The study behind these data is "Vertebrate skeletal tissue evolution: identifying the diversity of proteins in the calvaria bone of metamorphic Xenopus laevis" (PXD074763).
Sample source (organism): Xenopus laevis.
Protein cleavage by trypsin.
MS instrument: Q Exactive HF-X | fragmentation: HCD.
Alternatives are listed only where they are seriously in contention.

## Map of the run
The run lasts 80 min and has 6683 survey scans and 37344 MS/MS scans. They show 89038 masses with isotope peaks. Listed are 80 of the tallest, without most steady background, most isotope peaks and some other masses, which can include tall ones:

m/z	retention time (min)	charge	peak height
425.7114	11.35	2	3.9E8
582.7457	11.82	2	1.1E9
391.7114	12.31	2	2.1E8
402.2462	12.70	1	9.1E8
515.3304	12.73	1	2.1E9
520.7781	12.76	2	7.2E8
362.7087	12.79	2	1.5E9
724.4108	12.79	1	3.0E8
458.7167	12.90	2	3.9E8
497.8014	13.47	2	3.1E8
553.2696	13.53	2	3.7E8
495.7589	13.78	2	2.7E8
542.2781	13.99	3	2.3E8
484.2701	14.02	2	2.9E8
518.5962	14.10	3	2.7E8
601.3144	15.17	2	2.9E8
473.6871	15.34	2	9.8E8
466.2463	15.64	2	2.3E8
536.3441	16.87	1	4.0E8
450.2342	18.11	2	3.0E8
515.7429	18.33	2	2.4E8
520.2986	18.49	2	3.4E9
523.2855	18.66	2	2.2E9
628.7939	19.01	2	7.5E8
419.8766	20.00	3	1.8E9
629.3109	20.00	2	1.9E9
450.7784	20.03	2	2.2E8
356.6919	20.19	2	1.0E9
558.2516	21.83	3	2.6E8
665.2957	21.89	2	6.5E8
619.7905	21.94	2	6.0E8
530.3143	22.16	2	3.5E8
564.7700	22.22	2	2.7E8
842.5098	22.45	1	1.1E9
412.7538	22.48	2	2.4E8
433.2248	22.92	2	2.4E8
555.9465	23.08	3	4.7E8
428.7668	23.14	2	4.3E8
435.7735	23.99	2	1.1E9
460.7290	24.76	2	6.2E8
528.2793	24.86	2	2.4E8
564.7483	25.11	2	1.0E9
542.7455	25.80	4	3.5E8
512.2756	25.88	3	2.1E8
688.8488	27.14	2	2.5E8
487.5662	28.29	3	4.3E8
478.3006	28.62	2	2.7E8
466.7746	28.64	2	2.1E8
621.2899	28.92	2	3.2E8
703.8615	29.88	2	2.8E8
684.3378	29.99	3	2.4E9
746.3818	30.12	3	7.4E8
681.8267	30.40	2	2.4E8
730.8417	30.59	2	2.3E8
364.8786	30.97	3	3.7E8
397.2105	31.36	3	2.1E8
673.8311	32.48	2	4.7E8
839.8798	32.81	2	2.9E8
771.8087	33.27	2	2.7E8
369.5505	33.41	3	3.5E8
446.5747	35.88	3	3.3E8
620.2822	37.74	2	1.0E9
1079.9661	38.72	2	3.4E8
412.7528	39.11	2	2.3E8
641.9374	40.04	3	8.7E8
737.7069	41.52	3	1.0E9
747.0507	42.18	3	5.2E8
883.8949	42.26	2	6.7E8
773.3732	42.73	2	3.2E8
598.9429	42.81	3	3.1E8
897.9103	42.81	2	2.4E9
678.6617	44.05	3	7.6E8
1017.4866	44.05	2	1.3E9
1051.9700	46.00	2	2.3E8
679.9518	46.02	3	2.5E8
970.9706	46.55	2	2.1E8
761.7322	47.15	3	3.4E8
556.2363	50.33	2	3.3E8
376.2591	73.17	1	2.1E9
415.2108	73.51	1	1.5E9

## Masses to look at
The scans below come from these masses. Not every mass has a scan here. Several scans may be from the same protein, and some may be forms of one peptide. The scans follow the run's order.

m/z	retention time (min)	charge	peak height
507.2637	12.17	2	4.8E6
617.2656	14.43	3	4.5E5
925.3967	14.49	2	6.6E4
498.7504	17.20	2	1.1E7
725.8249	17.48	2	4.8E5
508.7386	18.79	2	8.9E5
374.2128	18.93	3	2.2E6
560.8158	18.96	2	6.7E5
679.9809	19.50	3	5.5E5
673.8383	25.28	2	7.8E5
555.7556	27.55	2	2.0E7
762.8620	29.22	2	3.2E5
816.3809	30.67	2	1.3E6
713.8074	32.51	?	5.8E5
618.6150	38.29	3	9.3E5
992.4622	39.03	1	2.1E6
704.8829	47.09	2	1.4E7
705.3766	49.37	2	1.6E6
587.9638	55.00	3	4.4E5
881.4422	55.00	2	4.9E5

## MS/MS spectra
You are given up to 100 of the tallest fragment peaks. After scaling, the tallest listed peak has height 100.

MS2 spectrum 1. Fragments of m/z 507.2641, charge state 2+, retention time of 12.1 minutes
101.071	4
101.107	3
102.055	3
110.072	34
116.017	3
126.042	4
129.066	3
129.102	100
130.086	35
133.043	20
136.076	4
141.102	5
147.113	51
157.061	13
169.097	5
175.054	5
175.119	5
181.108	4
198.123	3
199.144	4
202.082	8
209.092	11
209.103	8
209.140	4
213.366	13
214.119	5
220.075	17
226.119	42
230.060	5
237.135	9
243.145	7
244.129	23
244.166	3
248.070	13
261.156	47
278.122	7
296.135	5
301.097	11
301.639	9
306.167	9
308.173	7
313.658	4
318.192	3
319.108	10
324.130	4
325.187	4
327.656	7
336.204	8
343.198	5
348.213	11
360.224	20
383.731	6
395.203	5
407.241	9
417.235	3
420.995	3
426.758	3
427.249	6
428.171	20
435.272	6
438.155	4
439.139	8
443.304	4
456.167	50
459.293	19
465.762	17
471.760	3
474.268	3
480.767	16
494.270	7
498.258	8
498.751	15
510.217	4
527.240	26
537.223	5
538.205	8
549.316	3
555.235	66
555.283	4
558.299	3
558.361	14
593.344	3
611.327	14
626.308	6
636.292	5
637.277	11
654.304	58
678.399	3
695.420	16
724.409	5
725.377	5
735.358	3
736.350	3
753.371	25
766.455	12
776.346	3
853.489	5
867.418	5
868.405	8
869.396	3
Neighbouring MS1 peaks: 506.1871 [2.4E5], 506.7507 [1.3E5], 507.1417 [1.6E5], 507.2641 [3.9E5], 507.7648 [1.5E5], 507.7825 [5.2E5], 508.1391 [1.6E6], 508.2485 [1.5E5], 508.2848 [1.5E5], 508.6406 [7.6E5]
Matches: {"C[Carbamidomethyl]SAHVVVNK": 0.99}
Protein: Kininogen 1 L homeolog precursor (kng1.L, Q5XKA7)
Explained peaks: {"147.113": "y1", "261.156": "y2", "360.224": "y3", "459.293": "y4", "558.361": "y5", "695.420": "y6", "348.213": "y6^2", "766.455": "y7", "383.731": "y7^2", "853.489": "y8", "427.249": "y8^2", "248.070": "b2", "319.108": "b3", "456.167": "b4", "555.235": "b5", "278.122": "b5^2", "654.304": "b6", "327.656": "b6^2", "753.371": "b7", "867.418": "b8", "129.102": "y1-H2O", "130.086": "y1-NH3", "243.145": "y2-H2O", "244.129": "y2-NH3", "343.198": "y3-NH3", "678.399": "y6-NH3", "230.060": "b2-H2O", "301.097": "b3-H2O", "438.155": "b4-H2O", "537.223": "b5-H2O", "636.292": "b6-H2O", "735.358": "b7-H2O", "133.043": "a1", "220.075": "a2", "428.171": "a4", "527.240": "a5", "626.308": "a6", "725.377": "a7", "498.258": "prec-H2O^2", "498.751": "prec-NH3^2", "181.108": "int. AH-CO", "199.144": "int. VV", "209.103": "int. AH", "209.140": "int. HV-CO", "214.119": "int. VN", "237.135": "int. HV", "296.135": "int. SAH", "308.173": "int. AHV", "336.204": "int. HVV", "395.203": "int. SAHV", "407.241": "int. AHVV", "435.272": "int. HVVV", "101.107": "imm K", "110.072": "imm H"}

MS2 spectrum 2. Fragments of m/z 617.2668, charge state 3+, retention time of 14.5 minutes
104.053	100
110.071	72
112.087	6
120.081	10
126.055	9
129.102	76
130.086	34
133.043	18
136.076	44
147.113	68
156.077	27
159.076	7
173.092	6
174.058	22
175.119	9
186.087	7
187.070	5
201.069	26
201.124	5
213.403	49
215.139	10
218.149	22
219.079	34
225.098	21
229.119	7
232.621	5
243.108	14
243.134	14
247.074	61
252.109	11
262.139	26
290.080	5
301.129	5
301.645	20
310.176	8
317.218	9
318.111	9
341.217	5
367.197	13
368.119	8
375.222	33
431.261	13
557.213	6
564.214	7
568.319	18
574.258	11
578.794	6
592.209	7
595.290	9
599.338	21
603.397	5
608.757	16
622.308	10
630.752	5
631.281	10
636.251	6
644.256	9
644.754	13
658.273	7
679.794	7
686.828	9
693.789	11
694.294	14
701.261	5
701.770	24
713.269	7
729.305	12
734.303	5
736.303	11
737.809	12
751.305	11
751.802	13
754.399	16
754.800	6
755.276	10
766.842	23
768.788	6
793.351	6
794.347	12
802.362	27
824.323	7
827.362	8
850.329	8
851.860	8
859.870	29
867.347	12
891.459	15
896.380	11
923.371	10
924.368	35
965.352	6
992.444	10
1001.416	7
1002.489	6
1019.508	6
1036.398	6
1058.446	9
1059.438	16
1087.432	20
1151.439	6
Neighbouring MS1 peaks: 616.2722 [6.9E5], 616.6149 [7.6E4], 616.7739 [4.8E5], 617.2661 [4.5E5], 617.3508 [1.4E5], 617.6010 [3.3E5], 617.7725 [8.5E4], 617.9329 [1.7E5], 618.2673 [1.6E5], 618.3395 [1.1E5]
Matches: {"MDAC[Carbamidomethyl]ESHQHWHNVAK": 0.99}
Protein: Amyloid-like protein 2 (XELAEV_18037344mg, A0A974CD81)
Explained peaks: {"147.113": "y1", "218.149": "y2", "317.218": "y3", "431.261": "y4", "568.319": "y5", "754.399": "y6", "891.459": "y7", "1019.508": "y8", "578.794": "y9^2", "622.308": "y10^2", "686.828": "y11^2", "766.842": "y12^2", "802.362": "y13^2", "859.870": "y14^2", "247.074": "b2", "318.111": "b3", "129.102": "y1-H2O", "130.086": "y1-NH3", "201.124": "y2-NH3", "1002.489": "y8-NH3", "793.351": "y13-H2O^2", "701.261": "b11-H2O^2", "219.079": "a2", "104.053": "imm M", "110.071": "imm H", "133.043": "imm C(cam)"}

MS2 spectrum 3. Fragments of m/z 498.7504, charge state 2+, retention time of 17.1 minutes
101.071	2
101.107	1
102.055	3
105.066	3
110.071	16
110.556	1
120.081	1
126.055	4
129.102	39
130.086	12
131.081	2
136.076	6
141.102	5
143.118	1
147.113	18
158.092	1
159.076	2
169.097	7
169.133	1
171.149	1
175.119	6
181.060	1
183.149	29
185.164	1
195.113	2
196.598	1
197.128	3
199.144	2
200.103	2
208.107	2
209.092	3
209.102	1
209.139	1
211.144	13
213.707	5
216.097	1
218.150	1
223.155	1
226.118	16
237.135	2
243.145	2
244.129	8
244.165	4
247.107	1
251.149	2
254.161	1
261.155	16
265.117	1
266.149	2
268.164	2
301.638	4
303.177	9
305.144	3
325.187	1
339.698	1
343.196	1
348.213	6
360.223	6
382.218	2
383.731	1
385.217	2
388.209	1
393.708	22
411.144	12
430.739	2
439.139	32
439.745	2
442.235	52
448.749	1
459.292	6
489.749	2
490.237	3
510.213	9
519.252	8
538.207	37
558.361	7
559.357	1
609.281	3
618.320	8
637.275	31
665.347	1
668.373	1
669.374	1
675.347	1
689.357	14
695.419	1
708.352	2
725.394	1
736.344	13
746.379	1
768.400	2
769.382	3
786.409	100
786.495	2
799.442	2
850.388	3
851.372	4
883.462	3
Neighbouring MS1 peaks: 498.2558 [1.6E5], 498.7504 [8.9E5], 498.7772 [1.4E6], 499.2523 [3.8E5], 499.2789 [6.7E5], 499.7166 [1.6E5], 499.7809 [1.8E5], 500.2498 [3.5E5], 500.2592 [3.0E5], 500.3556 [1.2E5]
Compared with scan 1, the neutral mass is about 17.03 Da lighter. Shared peaks include that scan's y1, y2, y3, y4, y5, y6, y6^2 and y7^2. Moved by the same mass: that scan's b4 to 439.139, b5 to 538.207, b6 to 637.275, b7 to 736.344, b8 to 850.388.
Matches: {"C[Pyro-carbamidomethyl]SAHVVVNK": 0.75}
Protein: Kininogen 1 L homeolog precursor (kng1.L, Q5XKA7), if the peptide is right
Explained peaks: {"147.113": "y1", "261.155": "y2", "360.223": "y3", "459.292": "y4", "558.361": "y5", "695.419": "y6", "348.213": "y6^2", "383.731": "y7^2", "439.139": "b4", "538.207": "b5", "637.275": "b6", "736.344": "b7", "850.388": "b8", "129.102": "y1-H2O", "130.086": "y1-NH3", "243.145": "y2-H2O", "244.129": "y2-NH3", "343.196": "y3-NH3", "339.698": "y6-NH3^2", "411.144": "a4", "510.213": "a5", "609.281": "a6", "708.352": "a7", "489.749": "prec-H2O^2", "490.237": "prec-NH3^2", "101.107": "imm K", "110.071": "imm H"}

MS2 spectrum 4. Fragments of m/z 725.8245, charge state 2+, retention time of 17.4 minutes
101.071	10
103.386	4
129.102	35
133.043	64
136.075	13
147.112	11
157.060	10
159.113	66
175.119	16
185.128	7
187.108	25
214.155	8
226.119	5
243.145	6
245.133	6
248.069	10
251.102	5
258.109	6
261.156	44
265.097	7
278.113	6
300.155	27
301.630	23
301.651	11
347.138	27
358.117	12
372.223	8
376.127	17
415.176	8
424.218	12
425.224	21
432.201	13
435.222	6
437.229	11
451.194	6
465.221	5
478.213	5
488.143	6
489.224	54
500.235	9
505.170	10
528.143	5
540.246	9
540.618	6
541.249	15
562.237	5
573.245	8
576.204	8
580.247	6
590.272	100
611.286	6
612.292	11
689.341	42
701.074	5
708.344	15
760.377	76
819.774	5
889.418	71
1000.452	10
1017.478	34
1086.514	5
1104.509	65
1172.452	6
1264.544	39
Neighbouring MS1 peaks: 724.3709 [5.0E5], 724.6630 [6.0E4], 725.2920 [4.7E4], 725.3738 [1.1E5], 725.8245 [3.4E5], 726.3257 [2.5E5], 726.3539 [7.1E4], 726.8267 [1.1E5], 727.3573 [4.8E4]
Matches: {"SVC[Carbamidomethyl]SQEAVTGPC[Carbamidomethyl]R": 0.99}
Protein: Amyloid-like protein 2 (XELAEV_18037344mg, A0A974CD81)
Explained peaks: {"175.119": "y1", "432.201": "y3", "489.224": "y4", "590.272": "y5", "689.341": "y6", "760.377": "y7", "889.418": "y8", "1017.478": "y9", "1104.509": "y10", "1264.544": "y11", "187.108": "b2", "347.138": "b3", "415.176": "y3-NH3", "573.245": "y5-NH3", "1000.452": "y9-NH3", "500.235": "y9-H2O^2", "159.113": "a2", "248.069": "int. C[Carbamidomethyl]S", "258.109": "int. QE", "300.155": "int. EAV", "358.117": "int. C[Carbamidomethyl]SQ-H2O", "376.127": "int. C[Carbamidomethyl]SQ", "505.170": "int. C[Carbamidomethyl]SQE", "101.071": "imm Q", "133.043": "imm C(cam)"}

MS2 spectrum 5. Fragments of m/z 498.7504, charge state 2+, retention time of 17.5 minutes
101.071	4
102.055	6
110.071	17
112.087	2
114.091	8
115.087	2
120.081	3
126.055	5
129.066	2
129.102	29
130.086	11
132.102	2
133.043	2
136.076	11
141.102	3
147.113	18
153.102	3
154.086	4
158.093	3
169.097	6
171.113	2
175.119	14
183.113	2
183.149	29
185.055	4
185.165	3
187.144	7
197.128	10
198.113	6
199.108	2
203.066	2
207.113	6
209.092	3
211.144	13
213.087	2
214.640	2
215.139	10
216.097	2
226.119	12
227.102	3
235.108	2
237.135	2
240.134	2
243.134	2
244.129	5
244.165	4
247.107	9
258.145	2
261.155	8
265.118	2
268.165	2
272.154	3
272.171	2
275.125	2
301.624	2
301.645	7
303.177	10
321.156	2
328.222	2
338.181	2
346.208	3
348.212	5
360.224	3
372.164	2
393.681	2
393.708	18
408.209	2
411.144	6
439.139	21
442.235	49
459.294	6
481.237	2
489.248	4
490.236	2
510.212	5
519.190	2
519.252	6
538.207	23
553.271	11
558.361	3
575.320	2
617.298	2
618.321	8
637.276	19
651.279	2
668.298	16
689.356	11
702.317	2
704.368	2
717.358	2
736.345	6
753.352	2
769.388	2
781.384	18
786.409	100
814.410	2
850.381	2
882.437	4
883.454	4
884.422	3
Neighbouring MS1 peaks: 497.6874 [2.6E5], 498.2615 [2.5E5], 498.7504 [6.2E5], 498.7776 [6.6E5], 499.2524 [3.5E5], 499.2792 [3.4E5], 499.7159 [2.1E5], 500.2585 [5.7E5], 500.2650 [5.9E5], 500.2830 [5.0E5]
Against scan 1, the neutral mass is about 17.03 Da lighter. Shared peaks include that scan's y1, y2, y3, y4, y5 and y6^2. Shifted by that mass: scan 1's b4 to 439.139, b5 to 538.207, b6 to 637.276, b7 to 736.345, b8 to 850.381.
Matches: {"C[Pyro-carbamidomethyl]SAHVVVNK": 0.70}
Protein: Kininogen 1 L homeolog precursor (kng1.L, Q5XKA7), if the peptide is right
Explained peaks: {"147.113": "y1", "261.155": "y2", "360.224": "y3", "459.294": "y4", "558.361": "y5", "348.212": "y6^2", "439.139": "b4", "538.207": "b5", "637.276": "b6", "736.345": "b7", "850.381": "b8", "129.102": "y1-H2O", "130.086": "y1-NH3", "244.129": "y2-NH3", "411.144": "a4", "510.212": "a5", "490.236": "prec-NH3^2", "110.071": "imm H"}

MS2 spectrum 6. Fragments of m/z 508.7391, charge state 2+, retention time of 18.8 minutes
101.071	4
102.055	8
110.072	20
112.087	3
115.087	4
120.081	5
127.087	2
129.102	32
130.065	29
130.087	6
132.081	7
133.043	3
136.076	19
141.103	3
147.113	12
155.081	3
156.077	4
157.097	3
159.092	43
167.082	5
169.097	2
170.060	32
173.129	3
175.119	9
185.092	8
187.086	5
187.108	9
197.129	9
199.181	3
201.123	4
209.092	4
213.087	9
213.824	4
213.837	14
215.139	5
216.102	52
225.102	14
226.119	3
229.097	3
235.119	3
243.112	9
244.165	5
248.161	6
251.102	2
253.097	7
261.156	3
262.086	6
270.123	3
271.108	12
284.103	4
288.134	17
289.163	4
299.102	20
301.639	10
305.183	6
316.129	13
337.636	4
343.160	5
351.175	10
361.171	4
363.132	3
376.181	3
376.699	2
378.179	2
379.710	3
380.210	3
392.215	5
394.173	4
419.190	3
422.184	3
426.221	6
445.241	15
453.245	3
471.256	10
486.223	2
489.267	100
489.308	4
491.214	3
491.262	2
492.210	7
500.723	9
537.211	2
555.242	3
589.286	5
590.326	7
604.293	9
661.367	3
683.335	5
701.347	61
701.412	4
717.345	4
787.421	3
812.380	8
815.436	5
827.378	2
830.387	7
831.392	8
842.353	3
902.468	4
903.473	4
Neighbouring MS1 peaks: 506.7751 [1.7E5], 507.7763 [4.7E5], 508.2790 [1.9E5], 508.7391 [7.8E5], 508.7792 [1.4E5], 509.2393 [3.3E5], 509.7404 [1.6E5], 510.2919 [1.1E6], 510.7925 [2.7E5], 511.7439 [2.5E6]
Matches: {"WEPDPSGTK": 0.99}
Protein: Amyloid-like protein 2 (XELAEV_18037344mg, A0A974CD81)
Explained peaks: {"147.113": "y1", "248.161": "y2", "305.183": "y3", "392.215": "y4", "489.267": "y5", "604.293": "y6", "701.347": "y7", "351.175": "y7^2", "830.387": "y8", "316.129": "b2", "129.102": "y1-H2O", "130.087": "y1-NH3", "471.256": "y5-H2O", "683.335": "y7-H2O", "812.380": "y8-H2O", "288.134": "a2", "343.160": "int. PSGT", "555.242": "int. PDPSGT", "102.055": "imm E", "159.092": "imm W"}

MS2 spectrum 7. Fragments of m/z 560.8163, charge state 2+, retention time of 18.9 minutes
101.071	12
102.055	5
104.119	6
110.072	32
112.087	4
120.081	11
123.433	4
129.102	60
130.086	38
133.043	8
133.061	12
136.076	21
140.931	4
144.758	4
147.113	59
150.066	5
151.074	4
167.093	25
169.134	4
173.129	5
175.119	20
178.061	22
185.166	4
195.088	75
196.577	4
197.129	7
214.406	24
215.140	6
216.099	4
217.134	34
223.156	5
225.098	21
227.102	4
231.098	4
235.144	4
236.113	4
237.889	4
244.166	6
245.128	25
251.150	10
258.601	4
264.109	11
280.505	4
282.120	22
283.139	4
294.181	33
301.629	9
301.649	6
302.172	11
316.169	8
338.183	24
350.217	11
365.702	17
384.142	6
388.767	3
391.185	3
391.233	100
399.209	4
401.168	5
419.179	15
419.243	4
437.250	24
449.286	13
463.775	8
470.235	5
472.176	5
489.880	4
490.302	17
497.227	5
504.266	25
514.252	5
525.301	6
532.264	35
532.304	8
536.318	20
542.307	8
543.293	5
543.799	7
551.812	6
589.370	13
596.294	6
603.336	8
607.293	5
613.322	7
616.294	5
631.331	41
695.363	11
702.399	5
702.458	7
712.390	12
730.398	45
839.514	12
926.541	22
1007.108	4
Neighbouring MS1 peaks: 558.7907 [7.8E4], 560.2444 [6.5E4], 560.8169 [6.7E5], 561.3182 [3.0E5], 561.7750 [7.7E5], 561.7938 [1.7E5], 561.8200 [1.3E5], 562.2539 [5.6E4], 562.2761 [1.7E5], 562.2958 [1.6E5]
Matches: {"GHSHIVVPFK": 0.99}
Protein: Amyloid-like protein 2 (XELAEV_18037344mg, A0A974CD81)
Explained peaks: {"147.113": "y1", "294.181": "y2", "391.233": "y3", "490.302": "y4", "589.370": "y5", "702.458": "y6", "839.514": "y7", "926.541": "y8", "463.775": "y8^2", "532.304": "y9^2", "195.088": "b2", "282.120": "b3", "419.179": "b4", "532.264": "b5", "631.331": "b6", "316.169": "b6^2", "730.398": "b7", "365.702": "b7^2", "129.102": "y1-H2O", "130.086": "y1-NH3", "264.109": "b3-H2O", "401.168": "b4-H2O", "514.252": "b5-H2O", "613.322": "b6-H2O", "712.390": "b7-H2O", "167.093": "a2", "391.185": "a4", "504.266": "a5", "603.336": "a6", "702.399": "a7", "551.812": "prec-H2O^2", "169.134": "int. VP-CO", "197.129": "int. VP", "217.134": "int. PF-CO", "223.156": "int. HI-CO", "225.098": "int. HS", "245.128": "int. PF", "251.150": "int. HI", "338.183": "int. SHI", "350.217": "int. HIV", "437.250": "int. SHIV", "449.286": "int. HIVV", "110.072": "imm H", "120.081": "imm F"}

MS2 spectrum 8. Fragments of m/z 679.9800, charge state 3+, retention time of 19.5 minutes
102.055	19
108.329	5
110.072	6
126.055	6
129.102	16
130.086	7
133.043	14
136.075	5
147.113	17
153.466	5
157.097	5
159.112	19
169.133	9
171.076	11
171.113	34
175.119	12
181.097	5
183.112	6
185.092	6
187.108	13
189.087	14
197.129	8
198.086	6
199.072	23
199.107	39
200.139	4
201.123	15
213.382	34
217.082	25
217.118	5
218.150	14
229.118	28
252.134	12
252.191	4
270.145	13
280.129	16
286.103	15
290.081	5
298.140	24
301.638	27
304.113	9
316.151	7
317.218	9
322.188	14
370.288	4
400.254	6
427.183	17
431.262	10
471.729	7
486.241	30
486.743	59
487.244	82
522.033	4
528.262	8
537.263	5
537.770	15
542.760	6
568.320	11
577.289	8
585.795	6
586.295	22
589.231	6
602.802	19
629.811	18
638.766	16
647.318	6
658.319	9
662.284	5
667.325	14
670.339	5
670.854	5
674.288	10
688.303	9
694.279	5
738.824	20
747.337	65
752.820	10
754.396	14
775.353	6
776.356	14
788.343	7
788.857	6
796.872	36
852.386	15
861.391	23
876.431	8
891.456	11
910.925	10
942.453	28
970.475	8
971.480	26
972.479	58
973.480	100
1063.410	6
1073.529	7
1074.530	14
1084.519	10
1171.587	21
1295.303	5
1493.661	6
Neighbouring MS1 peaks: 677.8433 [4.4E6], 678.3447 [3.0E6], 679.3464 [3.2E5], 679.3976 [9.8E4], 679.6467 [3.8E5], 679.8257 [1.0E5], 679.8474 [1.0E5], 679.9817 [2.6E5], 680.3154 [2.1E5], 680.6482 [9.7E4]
Matches: {"ESVEVC[Carbamidomethyl]EGQQHWHNVAK selected as M+1": 0.99}
Protein: a variant or close relative of Amyloid-like protein 2 (XELAEV_18037344mg, A0A974CD81)
Explained peaks: {"147.113": "y1", "218.150": "y2", "317.218": "y3", "159.112": "y3^2", "431.262": "y4", "568.320": "y5", "754.396": "y6", "891.456": "y7", "602.802": "y10^2", "667.325": "y11^2", "1493.661": "y12", "747.337": "y12^2", "796.872": "y13^2", "861.391": "y14^2", "910.925": "y15^2", "217.082": "b2", "316.151": "b3", "129.102": "y1-H2O", "130.086": "y1-NH3", "200.139": "y2-H2O", "201.123": "y2-NH3", "658.319": "y11-H2O^2", "738.824": "y12-NH3^2", "852.386": "y14-H2O^2", "199.072": "b2-H2O", "298.140": "b3-H2O", "427.183": "b4-H2O", "102.055": "a1", "189.087": "a2", "110.072": "imm H", "133.043": "imm C(cam)"}

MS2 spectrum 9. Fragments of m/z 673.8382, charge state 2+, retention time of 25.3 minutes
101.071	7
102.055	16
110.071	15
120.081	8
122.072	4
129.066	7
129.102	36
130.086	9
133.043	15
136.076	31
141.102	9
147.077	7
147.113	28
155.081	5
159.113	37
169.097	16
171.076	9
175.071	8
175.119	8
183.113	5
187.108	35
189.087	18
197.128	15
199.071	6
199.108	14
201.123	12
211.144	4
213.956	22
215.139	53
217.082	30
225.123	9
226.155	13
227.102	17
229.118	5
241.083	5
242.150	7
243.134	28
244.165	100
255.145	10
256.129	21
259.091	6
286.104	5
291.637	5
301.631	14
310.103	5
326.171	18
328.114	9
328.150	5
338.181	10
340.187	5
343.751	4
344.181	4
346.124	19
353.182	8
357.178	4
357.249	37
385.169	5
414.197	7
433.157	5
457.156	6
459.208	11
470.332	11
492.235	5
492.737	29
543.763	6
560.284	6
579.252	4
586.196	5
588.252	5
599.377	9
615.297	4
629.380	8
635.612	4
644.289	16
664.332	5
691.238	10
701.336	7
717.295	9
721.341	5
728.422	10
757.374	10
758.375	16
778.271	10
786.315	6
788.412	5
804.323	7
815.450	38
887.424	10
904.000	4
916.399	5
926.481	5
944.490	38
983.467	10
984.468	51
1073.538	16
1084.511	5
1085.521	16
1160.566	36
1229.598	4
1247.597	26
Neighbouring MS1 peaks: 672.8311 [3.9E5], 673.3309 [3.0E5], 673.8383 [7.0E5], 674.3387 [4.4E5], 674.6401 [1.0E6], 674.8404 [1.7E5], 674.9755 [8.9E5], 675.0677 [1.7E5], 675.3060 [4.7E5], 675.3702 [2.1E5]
Matches: {"VSSEESEEILPK": 0.99}
Protein: Amyloid-like protein 2 (XELAEV_18037344mg, A0A974CD81)
Explained peaks: {"147.113": "y1", "244.165": "y2", "357.249": "y3", "470.332": "y4", "599.377": "y5", "728.422": "y6", "815.450": "y7", "944.490": "y8", "1073.538": "y9", "1160.566": "y10", "1247.597": "y11", "187.108": "b2", "129.102": "y1-H2O", "130.086": "y1-NH3", "226.155": "y2-H2O", "926.481": "y8-H2O", "1229.598": "y11-H2O", "615.297": "y11-H2O^2", "169.097": "b2-H2O", "256.129": "b3-H2O", "385.169": "b4-H2O", "159.113": "a2", "328.114": "int. SEE-H2O", "346.124": "int. SEE", "433.157": "int. SSEE", "459.208": "int. SEEI", "102.055": "imm E"}

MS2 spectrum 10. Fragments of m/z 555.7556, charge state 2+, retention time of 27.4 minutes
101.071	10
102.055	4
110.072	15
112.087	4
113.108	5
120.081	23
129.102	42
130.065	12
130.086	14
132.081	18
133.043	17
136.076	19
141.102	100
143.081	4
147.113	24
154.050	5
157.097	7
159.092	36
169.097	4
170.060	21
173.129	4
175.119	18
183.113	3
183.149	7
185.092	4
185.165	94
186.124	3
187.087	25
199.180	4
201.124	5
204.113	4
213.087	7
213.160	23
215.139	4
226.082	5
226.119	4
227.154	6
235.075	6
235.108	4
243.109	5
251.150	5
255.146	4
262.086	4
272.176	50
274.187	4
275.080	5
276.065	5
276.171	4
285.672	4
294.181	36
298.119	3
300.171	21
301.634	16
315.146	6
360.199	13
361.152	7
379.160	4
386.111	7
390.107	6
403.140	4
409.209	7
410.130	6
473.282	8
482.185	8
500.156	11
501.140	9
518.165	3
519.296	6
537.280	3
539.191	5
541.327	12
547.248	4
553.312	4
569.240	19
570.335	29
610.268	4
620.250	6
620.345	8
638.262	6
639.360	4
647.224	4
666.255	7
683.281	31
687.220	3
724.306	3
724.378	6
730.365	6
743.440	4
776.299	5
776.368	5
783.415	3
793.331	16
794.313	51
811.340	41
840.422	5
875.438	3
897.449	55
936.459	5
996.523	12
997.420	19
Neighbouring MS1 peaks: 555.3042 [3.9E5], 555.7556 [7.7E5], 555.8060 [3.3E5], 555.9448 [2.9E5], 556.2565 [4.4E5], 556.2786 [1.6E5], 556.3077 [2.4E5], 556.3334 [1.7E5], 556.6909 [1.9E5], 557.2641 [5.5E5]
Matches: {"LWQNC[Carbamidomethyl]DFK": 0.99}
Protein: Kininogen 1 L homeolog precursor (kng1.L, Q5XKA7)
Explained peaks: {"147.113": "y1", "294.181": "y2", "409.209": "y3", "569.240": "y4", "683.281": "y5", "811.340": "y6", "997.420": "y7", "300.171": "b2", "129.102": "y1-H2O", "130.086": "y1-NH3", "276.171": "y2-H2O", "666.255": "y5-NH3", "793.331": "y6-H2O", "794.313": "y6-NH3", "272.176": "a2", "390.107": "int. NC[Carbamidomethyl]D", "403.140": "int. QNC[Carbamidomethyl]", "518.165": "int. QNC[Carbamidomethyl]D", "101.071": "imm Q", "120.081": "imm F", "133.043": "imm C(cam)", "159.092": "imm W"}

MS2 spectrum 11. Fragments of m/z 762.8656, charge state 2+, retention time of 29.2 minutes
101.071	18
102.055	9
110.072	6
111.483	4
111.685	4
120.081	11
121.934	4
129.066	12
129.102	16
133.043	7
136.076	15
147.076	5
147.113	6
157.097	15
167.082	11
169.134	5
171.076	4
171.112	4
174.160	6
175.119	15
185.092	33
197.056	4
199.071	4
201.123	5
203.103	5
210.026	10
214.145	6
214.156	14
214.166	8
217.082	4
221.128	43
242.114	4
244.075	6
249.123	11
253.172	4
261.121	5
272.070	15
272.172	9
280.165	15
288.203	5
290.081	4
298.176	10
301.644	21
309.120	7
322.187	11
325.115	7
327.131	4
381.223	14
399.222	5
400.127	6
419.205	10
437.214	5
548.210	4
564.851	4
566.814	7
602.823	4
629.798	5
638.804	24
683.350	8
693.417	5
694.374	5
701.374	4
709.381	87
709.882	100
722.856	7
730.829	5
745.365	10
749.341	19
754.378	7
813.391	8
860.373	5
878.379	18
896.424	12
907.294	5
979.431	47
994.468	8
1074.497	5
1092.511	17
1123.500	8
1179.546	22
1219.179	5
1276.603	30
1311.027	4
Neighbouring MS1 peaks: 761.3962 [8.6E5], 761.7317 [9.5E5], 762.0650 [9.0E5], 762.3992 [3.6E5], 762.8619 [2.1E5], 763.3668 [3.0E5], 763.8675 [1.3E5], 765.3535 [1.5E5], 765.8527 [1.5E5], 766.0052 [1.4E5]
Matches: {"TFPSITESEETQR": 0.95}
Protein: Amyloid-like protein 2 (XELAEV_18037344mg, A0A974CD81)
Explained peaks: {"175.119": "y1", "749.341": "y6", "878.379": "y7", "979.431": "y8", "1092.511": "y9", "1179.546": "y10", "1276.603": "y11", "638.804": "y11^2", "249.123": "b2", "860.373": "y7-H2O", "1074.497": "y9-H2O", "629.798": "y11-H2O^2", "221.128": "a2", "280.165": "int. PSI-H2O", "298.176": "int. PSI", "399.222": "int. PSIT", "101.071": "imm Q", "102.055": "imm E", "120.081": "imm F"}

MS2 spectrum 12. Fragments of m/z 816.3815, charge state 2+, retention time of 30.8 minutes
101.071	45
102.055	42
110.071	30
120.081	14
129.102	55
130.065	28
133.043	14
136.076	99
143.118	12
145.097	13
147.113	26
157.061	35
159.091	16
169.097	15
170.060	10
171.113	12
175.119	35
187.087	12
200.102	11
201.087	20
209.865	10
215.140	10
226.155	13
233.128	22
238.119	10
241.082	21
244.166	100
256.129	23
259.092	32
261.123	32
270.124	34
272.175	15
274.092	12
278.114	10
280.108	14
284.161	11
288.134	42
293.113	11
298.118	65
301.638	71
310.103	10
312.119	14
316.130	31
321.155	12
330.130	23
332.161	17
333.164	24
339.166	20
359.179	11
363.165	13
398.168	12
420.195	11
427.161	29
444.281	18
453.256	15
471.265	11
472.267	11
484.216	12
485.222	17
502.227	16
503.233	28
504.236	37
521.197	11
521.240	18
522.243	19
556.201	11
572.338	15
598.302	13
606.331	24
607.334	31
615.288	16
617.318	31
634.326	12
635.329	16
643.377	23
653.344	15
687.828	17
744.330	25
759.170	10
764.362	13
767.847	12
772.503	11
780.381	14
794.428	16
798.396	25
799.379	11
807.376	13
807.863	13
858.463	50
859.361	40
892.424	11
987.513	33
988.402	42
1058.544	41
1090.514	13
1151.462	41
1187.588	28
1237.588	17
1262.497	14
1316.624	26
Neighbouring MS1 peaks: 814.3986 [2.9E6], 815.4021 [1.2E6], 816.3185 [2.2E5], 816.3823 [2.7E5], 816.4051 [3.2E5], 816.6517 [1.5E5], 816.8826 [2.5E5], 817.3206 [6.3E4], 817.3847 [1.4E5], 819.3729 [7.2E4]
Matches: {"EWEEAESQAQSLPK": 0.99}
Protein: Amyloid-like protein 2 (XELAEV_18037344mg, A0A974CD81)
Explained peaks: {"147.113": "y1", "244.166": "y2", "444.281": "y4", "572.338": "y5", "643.377": "y6", "858.463": "y8", "987.513": "y9", "1058.544": "y10", "1187.588": "y11", "1316.624": "y12", "316.130": "b2", "129.102": "y1-H2O", "226.155": "y2-H2O", "298.118": "b2-H2O", "427.161": "b3-H2O", "556.201": "b4-H2O", "102.055": "a1", "288.134": "a2", "807.376": "prec-H2O^2", "807.863": "prec-NH3^2", "312.119": "int. EEA-H2O", "330.130": "int. EEA", "101.071": "imm Q", "159.091": "imm W"}

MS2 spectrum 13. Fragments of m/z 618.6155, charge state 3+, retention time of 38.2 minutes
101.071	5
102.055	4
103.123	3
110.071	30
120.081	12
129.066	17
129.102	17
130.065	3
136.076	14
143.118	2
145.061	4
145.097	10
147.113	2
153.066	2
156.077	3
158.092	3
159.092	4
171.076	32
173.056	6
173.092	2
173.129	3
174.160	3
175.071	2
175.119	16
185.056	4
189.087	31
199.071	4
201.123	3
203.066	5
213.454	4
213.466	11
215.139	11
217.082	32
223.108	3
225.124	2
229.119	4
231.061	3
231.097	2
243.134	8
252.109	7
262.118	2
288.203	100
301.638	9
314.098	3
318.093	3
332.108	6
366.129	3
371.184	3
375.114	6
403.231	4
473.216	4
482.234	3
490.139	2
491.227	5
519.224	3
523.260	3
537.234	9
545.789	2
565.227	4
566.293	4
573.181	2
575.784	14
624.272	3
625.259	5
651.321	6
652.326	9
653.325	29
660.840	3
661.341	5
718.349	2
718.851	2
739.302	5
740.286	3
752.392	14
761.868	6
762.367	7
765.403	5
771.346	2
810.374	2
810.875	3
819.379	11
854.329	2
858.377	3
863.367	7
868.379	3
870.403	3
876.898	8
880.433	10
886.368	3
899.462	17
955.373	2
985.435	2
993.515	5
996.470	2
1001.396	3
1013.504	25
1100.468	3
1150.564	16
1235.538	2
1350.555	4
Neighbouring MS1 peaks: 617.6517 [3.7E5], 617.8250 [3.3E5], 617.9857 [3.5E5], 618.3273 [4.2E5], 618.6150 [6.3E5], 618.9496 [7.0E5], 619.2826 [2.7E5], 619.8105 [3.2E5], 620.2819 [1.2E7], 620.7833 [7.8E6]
Matches: {"TDN[Deamidated]SDGIHNFVSYDIR": 0.99}
Protein: Kininogen 1 L homeolog precursor (kng1.L, Q5XKA7)
Explained peaks: {"175.119": "y1", "288.203": "y2", "403.231": "y3", "566.293": "y4", "653.325": "y5", "752.392": "y6", "899.462": "y7", "1013.504": "y8", "1150.564": "y9", "575.784": "y9^2", "660.840": "y11^2", "718.349": "y12^2", "761.868": "y13^2", "819.379": "y14^2", "876.898": "y15^2", "217.082": "b2", "332.108": "b3", "955.373": "b9", "158.092": "y1-NH3", "996.470": "y8-NH3", "652.326": "y11-NH3^2", "810.374": "y14-H2O^2", "810.875": "y14-NH3^2", "868.379": "y15-NH3^2", "199.071": "b2-H2O", "314.098": "b3-H2O", "573.181": "b6-H2O", "189.087": "a2", "145.061": "int. DG-CO", "173.056": "int. DG", "175.071": "int. N[Deamidated]S-CO", "185.056": "int. N[Deamidated]S-H2O", "201.123": "int. DI-CO", "203.066": "int. N[Deamidated]S", "229.119": "int. DI", "231.061": "int. DN[Deamidated]", "252.109": "int. HN", "262.118": "int. NF", "318.093": "int. DN[Deamidated]S", "366.129": "int. SYD", "375.114": "int. N[Deamidated]SDG", "110.071": "imm H", "120.081": "imm F", "136.076": "imm Y", "718.851": "y12^2 13C", "762.367": "y13^2 13C"}

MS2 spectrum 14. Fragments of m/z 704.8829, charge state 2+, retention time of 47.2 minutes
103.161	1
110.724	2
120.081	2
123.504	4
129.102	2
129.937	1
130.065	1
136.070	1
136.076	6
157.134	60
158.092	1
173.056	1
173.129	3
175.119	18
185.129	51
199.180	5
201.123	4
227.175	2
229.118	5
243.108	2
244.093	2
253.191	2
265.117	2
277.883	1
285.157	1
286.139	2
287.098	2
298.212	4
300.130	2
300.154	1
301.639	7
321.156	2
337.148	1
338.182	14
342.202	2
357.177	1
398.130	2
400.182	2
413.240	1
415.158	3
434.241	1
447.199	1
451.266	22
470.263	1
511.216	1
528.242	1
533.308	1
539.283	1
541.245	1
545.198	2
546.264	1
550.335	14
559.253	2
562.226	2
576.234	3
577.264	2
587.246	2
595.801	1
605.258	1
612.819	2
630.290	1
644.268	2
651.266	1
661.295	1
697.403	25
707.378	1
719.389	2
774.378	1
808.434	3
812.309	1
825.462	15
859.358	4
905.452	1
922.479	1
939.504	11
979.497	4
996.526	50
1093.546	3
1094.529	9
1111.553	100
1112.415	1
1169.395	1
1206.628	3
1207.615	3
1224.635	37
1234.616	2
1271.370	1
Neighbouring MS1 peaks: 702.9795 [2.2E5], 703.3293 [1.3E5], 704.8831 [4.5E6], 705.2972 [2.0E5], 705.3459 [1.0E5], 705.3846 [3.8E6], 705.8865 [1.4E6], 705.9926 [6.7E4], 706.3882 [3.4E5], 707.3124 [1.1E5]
Matches: {"ALIDGNQFVLYR": 0.99}
Protein: Kininogen 1 L homeolog precursor (kng1.L, Q5XKA7)
Explained peaks: {"175.119": "y1", "338.182": "y2", "451.266": "y3", "550.335": "y4", "697.403": "y5", "825.462": "y6", "939.504": "y7", "996.526": "y8", "1111.553": "y9", "1224.635": "y10", "612.819": "y10^2", "185.129": "b2", "298.212": "b3", "413.240": "b4", "470.263": "b5", "158.092": "y1-NH3", "321.156": "y2-NH3", "434.241": "y3-NH3", "533.308": "y4-NH3", "808.434": "y6-NH3", "922.479": "y7-NH3", "979.497": "y8-NH3", "1093.546": "y9-H2O", "1094.529": "y9-NH3", "1206.628": "y10-H2O", "1207.615": "y10-NH3", "157.134": "a2", "173.056": "int. DG", "199.180": "int. LI-CO", "201.123": "int. ID-CO", "227.175": "int. LI", "229.118": "int. ID", "243.108": "int. NQ", "286.139": "int. IDG", "287.098": "int. DGN", "300.130": "int. GNQ", "342.202": "int. LID", "400.182": "int. IDGN", "415.158": "int. DGNQ", "447.199": "int. GNQF", "120.081": "imm F", "136.076": "imm Y"}

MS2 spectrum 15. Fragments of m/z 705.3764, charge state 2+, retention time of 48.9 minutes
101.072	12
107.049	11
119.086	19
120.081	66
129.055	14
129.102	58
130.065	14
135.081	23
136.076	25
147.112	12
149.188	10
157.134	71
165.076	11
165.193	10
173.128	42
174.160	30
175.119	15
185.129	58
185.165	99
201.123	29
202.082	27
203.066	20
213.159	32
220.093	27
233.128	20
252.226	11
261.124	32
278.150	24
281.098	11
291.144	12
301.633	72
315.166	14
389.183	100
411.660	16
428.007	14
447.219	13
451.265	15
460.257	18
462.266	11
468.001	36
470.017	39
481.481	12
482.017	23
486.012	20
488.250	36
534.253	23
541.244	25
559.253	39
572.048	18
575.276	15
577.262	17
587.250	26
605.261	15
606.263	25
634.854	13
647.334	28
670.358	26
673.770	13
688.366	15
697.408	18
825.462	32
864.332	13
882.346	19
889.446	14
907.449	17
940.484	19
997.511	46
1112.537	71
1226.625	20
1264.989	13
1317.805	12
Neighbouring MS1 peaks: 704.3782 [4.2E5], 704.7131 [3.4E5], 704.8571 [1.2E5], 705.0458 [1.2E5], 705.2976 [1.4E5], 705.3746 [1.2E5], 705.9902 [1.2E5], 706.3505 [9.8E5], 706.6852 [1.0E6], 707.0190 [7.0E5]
Compared with scan 14, the neutral mass is about 0.99 Da heavier. Recurring here: that scan's b2, y1, y3, y5 and y6. Shifted by that mass: that scan's y7 to 940.484, y8 to 997.511, y9 to 1112.537.
Matches: {"ALIDGN[Deamidated]QFVLYR": 0.98}
Protein: Kininogen 1 L homeolog precursor (kng1.L, Q5XKA7)
Explained peaks: {"175.119": "y1", "451.265": "y3", "697.408": "y5", "825.462": "y6", "940.484": "y7", "997.511": "y8", "1112.537": "y9", "185.129": "b2", "157.134": "a2", "101.072": "imm Q", "120.081": "imm F", "136.076": "imm Y"}

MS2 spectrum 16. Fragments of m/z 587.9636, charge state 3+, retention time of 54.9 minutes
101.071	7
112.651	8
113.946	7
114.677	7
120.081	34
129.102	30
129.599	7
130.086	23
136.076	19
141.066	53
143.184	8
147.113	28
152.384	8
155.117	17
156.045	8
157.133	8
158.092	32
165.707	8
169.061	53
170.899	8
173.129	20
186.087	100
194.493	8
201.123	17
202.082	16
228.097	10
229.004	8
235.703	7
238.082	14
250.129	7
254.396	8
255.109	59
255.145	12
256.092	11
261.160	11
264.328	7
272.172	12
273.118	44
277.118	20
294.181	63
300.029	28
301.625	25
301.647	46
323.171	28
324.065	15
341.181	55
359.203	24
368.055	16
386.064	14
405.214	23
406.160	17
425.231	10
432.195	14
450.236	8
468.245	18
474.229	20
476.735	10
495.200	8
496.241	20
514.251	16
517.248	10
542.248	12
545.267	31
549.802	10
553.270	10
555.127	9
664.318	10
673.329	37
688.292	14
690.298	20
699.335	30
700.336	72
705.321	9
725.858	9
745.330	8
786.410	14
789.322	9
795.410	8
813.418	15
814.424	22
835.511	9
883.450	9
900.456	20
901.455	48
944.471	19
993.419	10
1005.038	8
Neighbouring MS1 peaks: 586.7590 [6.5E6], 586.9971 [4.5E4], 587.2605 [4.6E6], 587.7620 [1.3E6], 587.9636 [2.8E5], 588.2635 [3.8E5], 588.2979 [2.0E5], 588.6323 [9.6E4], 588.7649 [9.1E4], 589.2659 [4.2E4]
Matches: {"NALENYLSALQADSPR": 0.99}
Protein: Amyloid-like protein 2 (XELAEV_18037344mg, A0A974CD81)
Explained peaks: {"272.172": "y2", "359.203": "y3", "474.229": "y4", "545.267": "y5", "673.329": "y6", "786.410": "y7", "944.471": "y9", "186.087": "b2", "542.248": "b5", "705.321": "b6", "255.145": "y2-NH3", "169.061": "b2-NH3", "688.292": "b6-NH3", "158.092": "a2", "101.071": "imm Q", "136.076": "imm Y"}

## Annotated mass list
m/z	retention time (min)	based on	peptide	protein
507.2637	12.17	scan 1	C[Carbamidomethyl]SAHVVVNK	kng1.L
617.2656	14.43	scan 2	MDAC[Carbamidomethyl]ESHQHWHNVAK	Amyloid-like protein 2 (A0A974CD81)
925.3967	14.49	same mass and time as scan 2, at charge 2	MDAC[Carbamidomethyl]ESHQHWHNVAK	Amyloid-like protein 2 (A0A974CD81)
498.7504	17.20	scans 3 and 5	C[Pyro-carbamidomethyl]SAHVVVNK (uncertain)	kng1.L, if the peptide is right
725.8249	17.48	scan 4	SVC[Carbamidomethyl]SQEAVTGPC[Carbamidomethyl]R	Amyloid-like protein 2 (A0A974CD81)
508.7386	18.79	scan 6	WEPDPSGTK	Amyloid-like protein 2 (A0A974CD81)
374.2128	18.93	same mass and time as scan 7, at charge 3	GHSHIVVPFK	Amyloid-like protein 2 (A0A974CD81)
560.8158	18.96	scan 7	GHSHIVVPFK	Amyloid-like protein 2 (A0A974CD81)
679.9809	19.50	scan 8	ESVEVC[Carbamidomethyl]EGQQHWHNVAK selected as M+1	a variant or close relative of Amyloid-like protein 2 (A0A974CD81)
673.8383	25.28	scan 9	VSSEESEEILPK	Amyloid-like protein 2 (A0A974CD81)
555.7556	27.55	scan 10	LWQNC[Carbamidomethyl]DFK	kng1.L
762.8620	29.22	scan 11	TFPSITESEETQR	Amyloid-like protein 2 (A0A974CD81)
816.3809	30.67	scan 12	EWEEAESQAQSLPK	Amyloid-like protein 2 (A0A974CD81)
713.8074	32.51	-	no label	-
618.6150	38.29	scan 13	TDN[Deamidated]SDGIHNFVSYDIR	kng1.L
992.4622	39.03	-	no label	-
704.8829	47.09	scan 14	ALIDGNQFVLYR	kng1.L
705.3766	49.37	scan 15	ALIDGN[Deamidated]QFVLYR	kng1.L
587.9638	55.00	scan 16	NALENYLSALQADSPR	Amyloid-like protein 2 (A0A974CD81)
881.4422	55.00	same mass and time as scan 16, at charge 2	NALENYLSALQADSPR	Amyloid-like protein 2 (A0A974CD81)

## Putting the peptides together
- Scans 1, 10, 13, 14 and 15: 4 peptides of Kininogen 1 L homeolog precursor (kng1.L, Q5XKA7). These scans cover residues 45-56, 64-79, 90-97 and 106-114 of its 586 residues. Scans 3 and 5 may belong here too.
- Scans 2, 4, 6, 7, 8, 9, 11, 12 and 16: 9 peptides of Amyloid-like protein 2 (XELAEV_18037344mg, A0A974CD81) or of its close relatives.